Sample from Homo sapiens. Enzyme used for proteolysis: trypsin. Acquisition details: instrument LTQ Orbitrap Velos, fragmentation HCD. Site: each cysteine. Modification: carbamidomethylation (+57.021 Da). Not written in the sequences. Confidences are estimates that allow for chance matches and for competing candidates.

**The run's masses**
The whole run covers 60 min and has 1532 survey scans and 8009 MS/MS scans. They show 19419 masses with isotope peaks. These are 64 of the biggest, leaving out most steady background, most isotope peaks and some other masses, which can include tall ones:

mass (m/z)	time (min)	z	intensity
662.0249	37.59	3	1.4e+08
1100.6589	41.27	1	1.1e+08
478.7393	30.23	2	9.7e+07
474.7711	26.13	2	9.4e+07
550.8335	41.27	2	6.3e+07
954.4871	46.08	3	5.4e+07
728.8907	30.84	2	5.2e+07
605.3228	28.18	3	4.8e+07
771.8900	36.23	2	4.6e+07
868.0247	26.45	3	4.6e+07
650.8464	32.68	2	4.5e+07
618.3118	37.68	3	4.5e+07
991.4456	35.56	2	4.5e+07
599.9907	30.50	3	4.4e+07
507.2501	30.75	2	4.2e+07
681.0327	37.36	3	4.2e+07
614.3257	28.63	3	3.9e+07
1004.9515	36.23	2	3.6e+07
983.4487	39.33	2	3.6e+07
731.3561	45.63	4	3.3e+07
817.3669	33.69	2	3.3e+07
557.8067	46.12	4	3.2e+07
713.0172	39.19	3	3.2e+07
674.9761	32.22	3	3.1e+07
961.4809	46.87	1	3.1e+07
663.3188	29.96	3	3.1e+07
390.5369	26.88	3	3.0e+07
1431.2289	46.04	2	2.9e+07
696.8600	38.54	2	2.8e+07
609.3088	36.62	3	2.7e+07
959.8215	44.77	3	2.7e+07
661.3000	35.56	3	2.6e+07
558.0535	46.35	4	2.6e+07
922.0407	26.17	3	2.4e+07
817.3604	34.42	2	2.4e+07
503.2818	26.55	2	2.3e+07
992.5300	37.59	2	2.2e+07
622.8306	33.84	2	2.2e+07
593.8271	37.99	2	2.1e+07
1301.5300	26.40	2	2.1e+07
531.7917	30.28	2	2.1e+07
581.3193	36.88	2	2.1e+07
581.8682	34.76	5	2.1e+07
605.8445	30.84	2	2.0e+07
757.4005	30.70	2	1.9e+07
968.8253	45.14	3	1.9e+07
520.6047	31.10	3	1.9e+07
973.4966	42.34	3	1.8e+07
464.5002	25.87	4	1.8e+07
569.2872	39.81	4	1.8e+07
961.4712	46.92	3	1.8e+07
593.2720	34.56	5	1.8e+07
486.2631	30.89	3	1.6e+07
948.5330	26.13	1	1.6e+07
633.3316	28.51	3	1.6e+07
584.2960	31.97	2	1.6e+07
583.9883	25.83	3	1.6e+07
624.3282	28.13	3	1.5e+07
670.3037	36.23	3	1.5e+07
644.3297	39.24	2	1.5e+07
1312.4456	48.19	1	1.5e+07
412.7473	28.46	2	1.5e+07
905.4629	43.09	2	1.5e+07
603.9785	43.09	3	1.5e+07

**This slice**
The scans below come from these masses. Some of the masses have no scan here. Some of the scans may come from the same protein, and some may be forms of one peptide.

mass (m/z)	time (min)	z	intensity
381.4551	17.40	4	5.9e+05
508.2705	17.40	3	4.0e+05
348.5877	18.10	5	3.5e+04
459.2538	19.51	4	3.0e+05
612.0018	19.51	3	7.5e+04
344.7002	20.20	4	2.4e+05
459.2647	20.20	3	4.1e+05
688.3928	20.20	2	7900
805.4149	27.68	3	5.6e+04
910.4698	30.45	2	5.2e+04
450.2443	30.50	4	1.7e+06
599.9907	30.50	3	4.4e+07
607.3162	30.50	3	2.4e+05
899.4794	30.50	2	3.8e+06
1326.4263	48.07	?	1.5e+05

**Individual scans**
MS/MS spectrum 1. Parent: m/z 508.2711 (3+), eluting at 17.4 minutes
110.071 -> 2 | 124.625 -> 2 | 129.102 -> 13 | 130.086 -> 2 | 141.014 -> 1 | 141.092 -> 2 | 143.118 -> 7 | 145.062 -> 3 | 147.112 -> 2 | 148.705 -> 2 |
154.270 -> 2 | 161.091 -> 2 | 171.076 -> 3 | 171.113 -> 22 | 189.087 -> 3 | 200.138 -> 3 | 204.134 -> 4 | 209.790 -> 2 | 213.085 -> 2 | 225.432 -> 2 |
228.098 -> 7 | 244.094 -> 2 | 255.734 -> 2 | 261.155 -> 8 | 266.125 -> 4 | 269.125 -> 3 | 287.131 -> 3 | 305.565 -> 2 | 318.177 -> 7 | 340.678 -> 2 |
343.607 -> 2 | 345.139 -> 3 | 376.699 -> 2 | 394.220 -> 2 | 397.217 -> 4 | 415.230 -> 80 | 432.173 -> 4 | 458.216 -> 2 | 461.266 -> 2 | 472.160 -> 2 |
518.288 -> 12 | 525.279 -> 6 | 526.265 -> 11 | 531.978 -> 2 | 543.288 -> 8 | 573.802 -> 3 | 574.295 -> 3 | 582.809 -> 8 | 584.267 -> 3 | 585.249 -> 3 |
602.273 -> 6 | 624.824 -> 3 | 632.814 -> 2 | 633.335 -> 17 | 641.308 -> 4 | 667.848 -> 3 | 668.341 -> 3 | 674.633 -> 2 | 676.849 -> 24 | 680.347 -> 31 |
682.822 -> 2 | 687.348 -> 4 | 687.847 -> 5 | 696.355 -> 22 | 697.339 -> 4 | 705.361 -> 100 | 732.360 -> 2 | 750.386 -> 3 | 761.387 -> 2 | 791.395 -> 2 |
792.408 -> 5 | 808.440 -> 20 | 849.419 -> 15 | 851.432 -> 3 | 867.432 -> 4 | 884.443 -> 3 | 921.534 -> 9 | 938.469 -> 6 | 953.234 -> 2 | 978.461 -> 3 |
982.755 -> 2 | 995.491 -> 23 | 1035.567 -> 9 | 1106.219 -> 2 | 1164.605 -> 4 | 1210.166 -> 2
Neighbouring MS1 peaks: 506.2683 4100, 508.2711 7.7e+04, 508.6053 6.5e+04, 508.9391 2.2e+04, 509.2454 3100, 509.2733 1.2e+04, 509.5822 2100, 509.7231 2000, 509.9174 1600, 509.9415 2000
Ions assigned: 147.11 [y(1) +K], 204.13 [y(2) +G], 261.16 [y(3) +G], 318.18 [y(4) +G], 415.23 [y(5) +P], 543.29 [y(6) +Q], 680.35 [y(7) +H], 340.68 [y(7) 2+], 808.44 [y(8) +K], 921.53 [y(9) +L], 461.27 [y(9) 2+], 1035.57 [y(10) +N], 518.29 [y(10) 2+], 1164.61 [y(11) +E], 582.81 [y(11) 2+], 633.34 [y(12) 2+ +T], 676.85 [y(13) 2+ +S], 705.36 [y(14) 2+ +G], 171.11 [b(2) +IG], 602.27 [b(6)], 129.10 [y(1)-H2O], 130.09 [y(1)-NH3], 526.27 [y(6)-NH3], 573.80 [y(11)-H2O 2+], 574.30 [y(11)-NH3 2+], 624.82 [y(12)-NH3 2+], 667.85 [y(13)-H2O 2+], 668.34 [y(13)-NH3 2+], 696.36 [y(14)-H2O 2+], 584.27 [b(6)-H2O], 585.25 [b(6)-NH3], 143.12 [a(2)], 145.06 [internal GS], 161.09 [internal ST-CO], 171.08 [internal ST-H2O], 189.09 [internal ST], 244.09 [internal EN], 266.13 [internal HQ], 269.13 [internal PGGG], 345.14 [internal TEN], 394.22 [internal KHQ], 432.17 [internal STEN], 110.07 [imm(H)]
Best match: IGSTENLKHQPGGGK (99%)
Source protein: Microtubule-associated protein tau (MAPT, P10636)

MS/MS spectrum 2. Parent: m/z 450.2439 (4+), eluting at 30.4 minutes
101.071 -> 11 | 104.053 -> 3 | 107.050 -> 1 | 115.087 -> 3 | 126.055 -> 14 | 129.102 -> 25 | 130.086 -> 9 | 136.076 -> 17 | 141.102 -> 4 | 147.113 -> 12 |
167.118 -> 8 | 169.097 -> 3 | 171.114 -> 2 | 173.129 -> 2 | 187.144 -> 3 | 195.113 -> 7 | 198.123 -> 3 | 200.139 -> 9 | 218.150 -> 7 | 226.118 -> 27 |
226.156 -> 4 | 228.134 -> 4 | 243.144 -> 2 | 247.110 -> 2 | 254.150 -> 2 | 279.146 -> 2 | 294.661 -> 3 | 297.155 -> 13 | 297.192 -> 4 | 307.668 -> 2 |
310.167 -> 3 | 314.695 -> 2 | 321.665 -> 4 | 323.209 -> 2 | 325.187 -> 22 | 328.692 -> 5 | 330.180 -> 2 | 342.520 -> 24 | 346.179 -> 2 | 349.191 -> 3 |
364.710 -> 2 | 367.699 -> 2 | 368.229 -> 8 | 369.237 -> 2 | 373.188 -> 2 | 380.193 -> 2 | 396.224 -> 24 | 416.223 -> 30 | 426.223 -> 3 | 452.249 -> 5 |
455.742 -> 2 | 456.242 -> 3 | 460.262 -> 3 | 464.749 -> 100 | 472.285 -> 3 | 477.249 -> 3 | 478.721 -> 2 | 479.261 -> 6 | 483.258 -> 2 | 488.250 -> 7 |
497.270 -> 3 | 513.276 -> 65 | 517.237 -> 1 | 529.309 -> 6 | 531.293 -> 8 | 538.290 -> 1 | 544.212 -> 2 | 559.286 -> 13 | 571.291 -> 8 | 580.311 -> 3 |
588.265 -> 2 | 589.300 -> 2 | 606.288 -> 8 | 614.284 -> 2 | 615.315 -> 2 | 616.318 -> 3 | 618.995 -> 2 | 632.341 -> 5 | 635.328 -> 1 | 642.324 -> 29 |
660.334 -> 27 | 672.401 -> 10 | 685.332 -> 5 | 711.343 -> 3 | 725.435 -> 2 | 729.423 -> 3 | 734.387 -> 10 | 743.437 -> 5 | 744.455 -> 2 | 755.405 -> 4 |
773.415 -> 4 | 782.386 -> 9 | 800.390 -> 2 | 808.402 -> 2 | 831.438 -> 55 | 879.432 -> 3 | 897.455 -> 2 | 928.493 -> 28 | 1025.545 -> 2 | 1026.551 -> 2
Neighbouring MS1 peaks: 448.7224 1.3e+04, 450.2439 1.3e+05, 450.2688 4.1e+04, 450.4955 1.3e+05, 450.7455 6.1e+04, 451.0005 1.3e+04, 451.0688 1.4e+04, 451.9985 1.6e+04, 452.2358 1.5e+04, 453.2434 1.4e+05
Ions assigned: 147.11 [y(1) +K], 218.15 [y(2) +A], 349.19 [y(3) +M], 477.25 [y(4) +Q], 606.29 [y(5) +E], 734.39 [y(6) +K], 367.70 [y(6) 2+], 831.44 [y(7) +P], 416.22 [y(7) 2+], 928.49 [y(8) +P], 464.75 [y(8) 2+], 310.17 [y(8) 3+], 1025.55 [y(9) +P], 513.28 [y(9) 2+], 342.52 [y(9) 3+], 169.10 [b(2) +AP], 297.16 [b(3) +Q], 396.22 [b(4) +V], 559.29 [b(5) +Y], 660.33 [b(6) +T], 773.42 [b(7) +I], 129.10 [y(1)-H2O], 130.09 [y(1)-NH3], 200.14 [y(2)-H2O], 455.74 [y(8)-H2O 2+], 279.15 [b(3)-H2O], 642.32 [b(6)-H2O], 755.41 [b(7)-H2O], 141.10 [a(2)], 368.23 [a(4)], 531.29 [a(5)], 632.34 [a(6)], 167.12 [internal PP-CO], 195.11 [internal PP], 198.12 [internal PQ-CO], 226.12 [internal PQ], 226.16 [internal PK], 228.13 [internal QV], 323.21 [internal PPK], 325.19 [internal PQV], 452.25 [internal PPKE], 483.26 [internal PKEQ], 488.25 [internal PQVY], 580.31 [internal PPKEQ], 589.30 [internal PQVYT], 685.33 [internal PKEQMA], 101.07 [imm(Q)], 104.05 [imm(M)], 136.08 [imm(Y)], 1026.55 [y(9) M+1]
Best match: APQVYTIPPPKEQMAK (99%)

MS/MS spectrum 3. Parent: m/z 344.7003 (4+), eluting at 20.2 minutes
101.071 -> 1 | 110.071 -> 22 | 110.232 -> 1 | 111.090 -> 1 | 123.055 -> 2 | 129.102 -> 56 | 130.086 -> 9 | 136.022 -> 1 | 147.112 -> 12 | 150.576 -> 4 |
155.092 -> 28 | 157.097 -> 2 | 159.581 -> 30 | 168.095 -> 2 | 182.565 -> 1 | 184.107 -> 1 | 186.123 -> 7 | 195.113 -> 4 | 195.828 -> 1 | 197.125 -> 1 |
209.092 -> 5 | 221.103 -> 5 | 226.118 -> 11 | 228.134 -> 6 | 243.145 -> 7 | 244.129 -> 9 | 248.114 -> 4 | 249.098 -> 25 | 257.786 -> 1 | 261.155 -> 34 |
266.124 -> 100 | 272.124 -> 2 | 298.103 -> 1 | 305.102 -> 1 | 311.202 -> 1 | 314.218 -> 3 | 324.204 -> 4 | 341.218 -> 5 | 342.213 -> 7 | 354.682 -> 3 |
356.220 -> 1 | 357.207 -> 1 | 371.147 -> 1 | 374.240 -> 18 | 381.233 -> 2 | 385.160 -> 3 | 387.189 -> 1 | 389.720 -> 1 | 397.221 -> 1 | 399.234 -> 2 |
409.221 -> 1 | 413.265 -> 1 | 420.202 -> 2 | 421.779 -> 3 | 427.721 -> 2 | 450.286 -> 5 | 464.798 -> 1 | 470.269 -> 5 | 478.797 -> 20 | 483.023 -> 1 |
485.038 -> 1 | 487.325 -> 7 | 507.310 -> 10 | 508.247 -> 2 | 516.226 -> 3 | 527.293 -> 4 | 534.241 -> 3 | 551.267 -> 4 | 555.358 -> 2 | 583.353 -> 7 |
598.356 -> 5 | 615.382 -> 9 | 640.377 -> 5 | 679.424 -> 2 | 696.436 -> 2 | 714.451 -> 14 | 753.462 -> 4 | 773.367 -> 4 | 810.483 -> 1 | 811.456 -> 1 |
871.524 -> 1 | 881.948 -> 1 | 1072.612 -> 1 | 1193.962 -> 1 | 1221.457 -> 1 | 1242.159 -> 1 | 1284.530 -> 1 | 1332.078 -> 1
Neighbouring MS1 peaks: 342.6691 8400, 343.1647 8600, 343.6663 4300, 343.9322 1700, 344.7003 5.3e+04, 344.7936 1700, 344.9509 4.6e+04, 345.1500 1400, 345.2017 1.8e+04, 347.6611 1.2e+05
Ions assigned: 147.11 [y(1) +K], 261.16 [y(2) +N], 374.24 [y(3) +I], 487.33 [y(4) +I], 615.38 [y(5) +Q], 714.45 [y(6) +V], 421.78 [y(7) 2+ +K], 450.29 [y(8) 2+ +G], 478.80 [y(9) 2+ +G], 507.31 [y(10) 2+ +G], 266.12 [b(2) +HQ], 420.20 [b(4) +PG], 534.24 [b(6) +GG], 129.10 [y(1)-H2O], 130.09 [y(1)-NH3], 243.15 [y(2)-H2O], 244.13 [y(2)-NH3], 598.36 [y(5)-NH3], 413.27 [y(7)-NH3 2+], 248.11 [b(2)-H2O], 249.10 [b(2)-NH3], 516.23 [b(6)-H2O], 186.12 [internal GK], 226.12 [internal QP], 228.13 [internal VQ], 341.22 [internal VQI], 342.21 [internal GGKV], 397.22 [internal PGGGK], 101.07 [imm(Q)], 110.07 [imm(H)]
Best match: HQPGGGKVQIINK (99%)
Source protein: Microtubule-associated protein tau (MAPT, P10636)

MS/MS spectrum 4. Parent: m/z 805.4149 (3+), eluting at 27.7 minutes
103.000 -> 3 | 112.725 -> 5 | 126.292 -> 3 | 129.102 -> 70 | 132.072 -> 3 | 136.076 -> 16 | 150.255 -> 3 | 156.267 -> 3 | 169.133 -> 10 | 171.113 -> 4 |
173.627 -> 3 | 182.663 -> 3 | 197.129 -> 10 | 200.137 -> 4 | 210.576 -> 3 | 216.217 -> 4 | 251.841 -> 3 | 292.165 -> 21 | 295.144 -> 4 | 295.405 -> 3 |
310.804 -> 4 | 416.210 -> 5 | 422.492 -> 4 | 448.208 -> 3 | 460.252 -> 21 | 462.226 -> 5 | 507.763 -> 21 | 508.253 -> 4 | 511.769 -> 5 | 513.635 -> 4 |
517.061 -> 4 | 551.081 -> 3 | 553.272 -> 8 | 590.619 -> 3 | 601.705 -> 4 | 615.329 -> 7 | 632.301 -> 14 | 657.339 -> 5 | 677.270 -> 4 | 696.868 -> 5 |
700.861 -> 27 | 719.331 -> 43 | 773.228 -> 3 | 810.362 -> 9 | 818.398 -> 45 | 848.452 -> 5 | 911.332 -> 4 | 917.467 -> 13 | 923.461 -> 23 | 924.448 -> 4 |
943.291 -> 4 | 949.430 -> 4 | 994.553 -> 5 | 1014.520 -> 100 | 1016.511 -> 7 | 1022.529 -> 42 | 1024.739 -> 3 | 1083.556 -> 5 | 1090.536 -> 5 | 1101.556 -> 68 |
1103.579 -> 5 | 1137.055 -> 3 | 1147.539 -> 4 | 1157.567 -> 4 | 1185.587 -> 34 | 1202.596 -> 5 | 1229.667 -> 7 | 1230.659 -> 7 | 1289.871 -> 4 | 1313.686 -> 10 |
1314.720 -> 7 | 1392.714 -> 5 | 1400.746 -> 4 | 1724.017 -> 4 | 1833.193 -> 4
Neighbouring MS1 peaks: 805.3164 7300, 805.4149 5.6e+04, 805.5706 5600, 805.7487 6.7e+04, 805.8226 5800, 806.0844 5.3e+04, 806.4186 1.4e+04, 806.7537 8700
Ions assigned: 460.25 [y(4)], 632.30 [y(6) +GD], 719.33 [y(7) +S], 818.40 [y(8) +V], 917.47 [y(9) +V], 1014.52 [y(10) +P], 507.76 [y(10) 2+], 1101.56 [y(11) +S], 1229.67 [y(12) +K], 615.33 [y(12) 2+], 1392.71 [y(13) +Y], 696.87 [y(13) 2+], 200.14 [b(2) +AK], 416.21 [b(4) +TD], 553.27 [b(5) +H], 810.36 [b(8) +GAE], 923.46 [b(9) +I], 462.23 [b(9) 2+], 1022.53 [b(10) +V], 511.77 [b(10) 2+], 1185.59 [b(11) +Y], 1313.69 [b(12) +K], 657.34 [b(12) 2+], 700.86 [b(13) 2+ +S], 848.45 [b(16) 2+ +PVV], 1083.56 [y(11)-H2O], 169.13 [internal PV-CO], 197.13 [internal PV], 292.17 [internal YK], 136.08 [imm(Y)]
Best match: AKTDHGAEIVYKSPVVSGDTSPR (98%)
Source protein: Microtubule-associated protein tau (MAPT, P10636)

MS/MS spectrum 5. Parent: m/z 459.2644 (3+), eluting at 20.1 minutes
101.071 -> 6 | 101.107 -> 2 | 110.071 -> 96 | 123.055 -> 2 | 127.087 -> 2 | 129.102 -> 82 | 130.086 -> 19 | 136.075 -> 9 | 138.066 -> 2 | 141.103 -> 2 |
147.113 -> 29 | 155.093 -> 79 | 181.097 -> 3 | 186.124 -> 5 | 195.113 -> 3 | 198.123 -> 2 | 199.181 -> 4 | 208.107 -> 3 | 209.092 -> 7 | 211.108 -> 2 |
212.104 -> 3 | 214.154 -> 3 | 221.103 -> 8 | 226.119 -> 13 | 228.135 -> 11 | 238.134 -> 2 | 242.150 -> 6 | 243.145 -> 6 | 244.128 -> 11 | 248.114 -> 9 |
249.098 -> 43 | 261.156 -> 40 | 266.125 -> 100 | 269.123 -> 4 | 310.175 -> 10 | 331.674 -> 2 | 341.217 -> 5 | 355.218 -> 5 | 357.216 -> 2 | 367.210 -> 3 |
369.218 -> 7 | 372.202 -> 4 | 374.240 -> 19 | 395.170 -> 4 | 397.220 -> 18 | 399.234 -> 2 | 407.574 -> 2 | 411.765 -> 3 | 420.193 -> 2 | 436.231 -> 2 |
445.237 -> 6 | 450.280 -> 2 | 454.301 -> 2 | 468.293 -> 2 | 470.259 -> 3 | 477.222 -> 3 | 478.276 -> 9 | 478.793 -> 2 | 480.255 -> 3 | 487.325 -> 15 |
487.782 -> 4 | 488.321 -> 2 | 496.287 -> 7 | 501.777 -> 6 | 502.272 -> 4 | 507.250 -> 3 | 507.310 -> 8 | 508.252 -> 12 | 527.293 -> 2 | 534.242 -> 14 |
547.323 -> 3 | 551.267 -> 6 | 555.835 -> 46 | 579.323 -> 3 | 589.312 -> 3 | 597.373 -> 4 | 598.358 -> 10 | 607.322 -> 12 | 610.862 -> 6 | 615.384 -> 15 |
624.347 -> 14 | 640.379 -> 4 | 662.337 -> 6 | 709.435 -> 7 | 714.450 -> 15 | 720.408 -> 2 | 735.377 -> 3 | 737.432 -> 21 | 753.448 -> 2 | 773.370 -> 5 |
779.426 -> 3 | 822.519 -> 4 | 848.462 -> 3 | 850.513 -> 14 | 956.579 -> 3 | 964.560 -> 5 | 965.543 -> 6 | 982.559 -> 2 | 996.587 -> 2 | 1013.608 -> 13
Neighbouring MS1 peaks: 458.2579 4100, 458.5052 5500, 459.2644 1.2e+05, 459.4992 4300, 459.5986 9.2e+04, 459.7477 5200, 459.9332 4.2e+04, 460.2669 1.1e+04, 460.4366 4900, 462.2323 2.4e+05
Same neutral mass as scan 3, at another charge and at about the same time. The peaks in common include scan 3's y(2), y(3), y(4), y(5), y(6), y(8) 2+, y(9) 2+ and y(10) 2+.
Ions assigned: 147.11 [y(1) +K], 261.16 [y(2) +N], 374.24 [y(3) +I], 487.33 [y(4) +I], 615.38 [y(5) +Q], 714.45 [y(6) +V], 450.28 [y(8) 2+ +GK], 956.58 [y(9) +G], 478.79 [y(9) 2+], 1013.61 [y(10) +G], 507.31 [y(10) 2+], 555.84 [y(11) 2+ +P], 266.13 [b(2) +HQ], 420.19 [b(4) +PG], 477.22 [b(5) +G], 534.24 [b(6) +G], 662.34 [b(7) +K], 331.67 [b(7) 2+], 445.24 [b(9) 2+ +VQ], 501.78 [b(10) 2+ +I], 129.10 [y(1)-H2O], 130.09 [y(1)-NH3], 243.15 [y(2)-H2O], 244.13 [y(2)-NH3], 357.22 [y(3)-NH3], 598.36 [y(5)-NH3], 996.59 [y(10)-NH3], 547.32 [y(11)-NH3 2+], 248.11 [b(2)-H2O], 249.10 [b(2)-NH3], 372.20 [b(8)-H2O 2+], 436.23 [b(9)-H2O 2+], 238.13 [a(2)], 186.12 [internal GK], 198.12 [internal QP-CO], 212.10 [internal PGG], 214.15 [internal QI-CO], 226.12 [internal QP], 228.14 [internal VQ], 242.15 [internal QI], 269.12 [internal PGGG], 341.22 [internal VQI], 397.22 [internal PGGGK], 454.30 [internal VQII], 496.29 [internal PGGGKV], 101.07 [imm(Q)], 101.11 [imm(K)], 110.07 [imm(H)]
Best match: HQPGGGKVQIINK (99%)
Source protein: Microtubule-associated protein tau (MAPT, P10636)

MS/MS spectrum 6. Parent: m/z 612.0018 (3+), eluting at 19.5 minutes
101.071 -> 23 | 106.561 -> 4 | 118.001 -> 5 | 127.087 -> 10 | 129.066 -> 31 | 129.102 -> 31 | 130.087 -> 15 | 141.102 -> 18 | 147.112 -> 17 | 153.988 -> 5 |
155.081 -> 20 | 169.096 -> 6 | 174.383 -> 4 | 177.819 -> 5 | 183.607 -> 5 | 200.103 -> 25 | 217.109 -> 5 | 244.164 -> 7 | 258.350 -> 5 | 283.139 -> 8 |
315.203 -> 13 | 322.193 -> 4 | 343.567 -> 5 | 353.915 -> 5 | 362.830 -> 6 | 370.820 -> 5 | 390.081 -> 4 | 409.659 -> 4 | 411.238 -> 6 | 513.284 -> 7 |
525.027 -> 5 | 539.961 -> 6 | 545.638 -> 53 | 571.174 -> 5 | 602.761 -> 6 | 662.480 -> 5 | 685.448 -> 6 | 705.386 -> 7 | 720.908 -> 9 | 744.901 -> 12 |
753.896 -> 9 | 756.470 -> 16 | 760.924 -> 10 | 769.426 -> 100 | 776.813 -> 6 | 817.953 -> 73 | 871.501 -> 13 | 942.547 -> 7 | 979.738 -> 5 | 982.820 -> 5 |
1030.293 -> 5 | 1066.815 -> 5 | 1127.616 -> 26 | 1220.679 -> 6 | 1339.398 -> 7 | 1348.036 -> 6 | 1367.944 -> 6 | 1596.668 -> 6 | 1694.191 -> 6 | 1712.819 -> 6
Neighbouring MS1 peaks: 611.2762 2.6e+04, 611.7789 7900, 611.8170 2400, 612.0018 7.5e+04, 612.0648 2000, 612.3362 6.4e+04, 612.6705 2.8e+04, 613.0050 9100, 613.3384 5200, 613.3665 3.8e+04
Ions assigned: 147.11 [y(1) +K], 315.20 [y(3) +PA], 756.47 [y(7)], 871.50 [y(8) +N(+0.98)], 1127.62 [y(11) +GQA], 769.43 [y(15) 2+], 817.95 [y(16) 2+ +P], 545.64 [y(16) 3+], 129.07 [b(2) +GA], 200.10 [b(3) +A], 129.10 [y(1)-H2O], 130.09 [y(1)-NH3], 101.07 [a(2)], 127.09 [internal PG-CO], 141.10 [internal AP-CO], 155.08 [internal PG], 169.10 [internal AP], 283.14 [internal PGQ], 411.24 [internal PGQK]
Best match: GAAPPGQKGQAN(+0.98)ATRIPAK (99%)
Source protein: Microtubule-associated protein tau (MAPT, P10636)

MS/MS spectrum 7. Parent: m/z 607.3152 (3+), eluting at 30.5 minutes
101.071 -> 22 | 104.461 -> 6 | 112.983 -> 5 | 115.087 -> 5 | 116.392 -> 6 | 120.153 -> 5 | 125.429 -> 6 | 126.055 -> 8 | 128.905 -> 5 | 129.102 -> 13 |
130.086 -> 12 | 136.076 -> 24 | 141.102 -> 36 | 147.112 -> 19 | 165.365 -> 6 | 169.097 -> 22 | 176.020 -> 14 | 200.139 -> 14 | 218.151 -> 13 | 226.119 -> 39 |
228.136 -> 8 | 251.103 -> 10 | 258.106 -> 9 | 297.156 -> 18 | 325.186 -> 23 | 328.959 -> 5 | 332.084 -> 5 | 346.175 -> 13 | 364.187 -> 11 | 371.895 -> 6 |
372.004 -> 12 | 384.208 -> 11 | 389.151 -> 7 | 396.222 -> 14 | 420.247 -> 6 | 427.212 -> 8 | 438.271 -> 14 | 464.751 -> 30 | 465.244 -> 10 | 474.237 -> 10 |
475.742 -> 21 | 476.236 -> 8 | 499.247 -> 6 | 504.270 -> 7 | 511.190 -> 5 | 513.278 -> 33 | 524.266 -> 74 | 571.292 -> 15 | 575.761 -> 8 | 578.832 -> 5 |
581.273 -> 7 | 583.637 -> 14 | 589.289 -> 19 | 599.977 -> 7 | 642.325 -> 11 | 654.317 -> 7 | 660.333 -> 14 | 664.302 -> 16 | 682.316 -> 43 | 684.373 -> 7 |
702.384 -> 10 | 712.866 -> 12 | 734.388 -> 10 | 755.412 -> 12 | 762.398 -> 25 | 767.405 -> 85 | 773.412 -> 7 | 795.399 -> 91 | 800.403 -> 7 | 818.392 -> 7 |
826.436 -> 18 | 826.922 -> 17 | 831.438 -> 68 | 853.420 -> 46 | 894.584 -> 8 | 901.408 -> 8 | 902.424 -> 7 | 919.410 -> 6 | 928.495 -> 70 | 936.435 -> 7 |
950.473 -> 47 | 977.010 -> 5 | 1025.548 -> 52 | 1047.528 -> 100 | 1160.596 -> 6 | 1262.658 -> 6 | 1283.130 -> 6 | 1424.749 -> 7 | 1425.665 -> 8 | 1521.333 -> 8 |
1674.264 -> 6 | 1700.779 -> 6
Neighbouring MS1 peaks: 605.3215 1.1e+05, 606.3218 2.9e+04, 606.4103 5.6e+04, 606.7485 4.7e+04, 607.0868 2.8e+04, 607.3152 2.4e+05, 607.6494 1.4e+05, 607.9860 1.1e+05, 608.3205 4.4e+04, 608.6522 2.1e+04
Against scan 2, the neutral mass is about 21.98 Da heavier. Recurring here: scan 2's b(2), b(3), b(4), b(6), b(7), y(1) and y(2). Shifted by that mass, divided by the ion's charge: scan 2's y(7) to 853.42, y(7) 2+ to 427.21, y(8) to 950.47, y(8) 2+ to 475.74, y(9) to 1047.53.
Ions assigned: 147.11 [y(1) +K], 218.15 [y(2) +A], 853.42 [y(7)], 427.21 [y(7) 2+], 950.47 [y(8) +P], 475.74 [y(8) 2+], 1047.53 [y(9) +P], 524.27 [y(9) 2+], 1160.60 [y(10) +I], 712.87 [y(12) 2+ +YT], 762.40 [y(13) 2+ +V], 826.44 [y(14) 2+ +Q], 583.64 [y(15) 3+ +P], 169.10 [b(2) +AP], 297.16 [b(3) +Q], 396.22 [b(4) +V], 660.33 [b(6) +YT], 773.41 [b(7) +I], 129.10 [y(1)-H2O], 130.09 [y(1)-NH3], 200.14 [y(2)-H2O], 642.33 [b(6)-H2O], 755.41 [b(7)-H2O], 141.10 [a(2)], 325.19 [internal PQV], 346.18 [internal VYT-H2O], 364.19 [internal VYT], 702.38 [internal PQVYTI], 101.07 [imm(Q)], 136.08 [imm(Y)]
Best match: APQVYTIPPPKEQMAK + a sodium ion in place of a proton (+21.982 Da) (site open) (90%)

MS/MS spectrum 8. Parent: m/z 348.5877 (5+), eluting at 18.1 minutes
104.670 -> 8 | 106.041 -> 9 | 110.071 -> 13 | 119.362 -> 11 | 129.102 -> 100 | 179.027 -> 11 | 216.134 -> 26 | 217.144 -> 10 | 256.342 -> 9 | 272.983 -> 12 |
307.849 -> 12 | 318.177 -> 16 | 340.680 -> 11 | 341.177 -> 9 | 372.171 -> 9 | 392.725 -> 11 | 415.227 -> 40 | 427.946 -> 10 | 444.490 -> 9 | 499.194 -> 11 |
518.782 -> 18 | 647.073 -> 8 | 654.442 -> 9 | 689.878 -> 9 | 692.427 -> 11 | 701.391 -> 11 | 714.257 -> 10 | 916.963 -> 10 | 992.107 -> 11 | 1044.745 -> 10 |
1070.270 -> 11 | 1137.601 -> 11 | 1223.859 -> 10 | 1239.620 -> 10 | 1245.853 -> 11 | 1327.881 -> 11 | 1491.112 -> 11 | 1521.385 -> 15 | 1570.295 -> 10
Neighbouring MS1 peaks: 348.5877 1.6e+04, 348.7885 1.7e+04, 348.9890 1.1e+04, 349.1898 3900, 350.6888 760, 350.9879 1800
Compared with scan 1, the neutral mass is about 216.11 Da heavier. Shared peaks include that scan's y(4), y(5) and y(7) 2+.
Ions assigned: 318.18 [y(4)], 415.23 [y(5) +P], 340.68 [y(7) 2+ +HQ], 307.85 [y(9) 3+ +LK], 518.78 [y(10) 2+ +N(+0.98)], 216.13 [b(2) +SK], 129.10 [y(1)-H2O], 110.07 [imm(H)]
Best match: SKIGSTEN(+0.98)LKHQPGGGK (80%); alternatively SKIGSTENLKHQ(+0.98)PGGGK (5%); alternatively something unlisted (15%)
Source protein: Microtubule-associated protein tau (MAPT, P10636)

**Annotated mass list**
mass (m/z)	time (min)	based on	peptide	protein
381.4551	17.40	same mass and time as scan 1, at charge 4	IGSTENLKHQPGGGK	MAPT
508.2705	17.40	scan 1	IGSTENLKHQPGGGK	MAPT
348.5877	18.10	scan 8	SKIGSTEN(+0.98)LKHQPGGGK (uncertain)	MAPT
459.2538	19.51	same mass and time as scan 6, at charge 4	GAAPPGQKGQAN(+0.98)ATRIPAK	MAPT
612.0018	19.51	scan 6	GAAPPGQKGQAN(+0.98)ATRIPAK	MAPT
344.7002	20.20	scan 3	HQPGGGKVQIINK	MAPT
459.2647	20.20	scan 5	HQPGGGKVQIINK	MAPT
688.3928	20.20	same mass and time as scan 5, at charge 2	HQPGGGKVQIINK	MAPT
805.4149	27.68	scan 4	AKTDHGAEIVYKSPVVSGDTSPR	MAPT
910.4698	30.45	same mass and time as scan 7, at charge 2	APQVYTIPPPKEQMAK + a sodium ion in place of a proton (+21.982 Da) (site open)	-
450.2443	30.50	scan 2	APQVYTIPPPKEQMAK	-
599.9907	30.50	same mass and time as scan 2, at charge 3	APQVYTIPPPKEQMAK	-
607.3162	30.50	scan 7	APQVYTIPPPKEQMAK with a sodium ion in place of a proton (+21.982 Da) (unlocalised)	-
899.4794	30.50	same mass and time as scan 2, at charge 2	APQVYTIPPPKEQMAK	-
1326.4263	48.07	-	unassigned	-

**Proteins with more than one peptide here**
- Scans 1, 3, 4, 5, 6 and 8: 5 peptides of Microtubule-associated protein tau (MAPT, P10636). These scans cover residues 473-491, 575-597 and 701-723 of its 758 residues.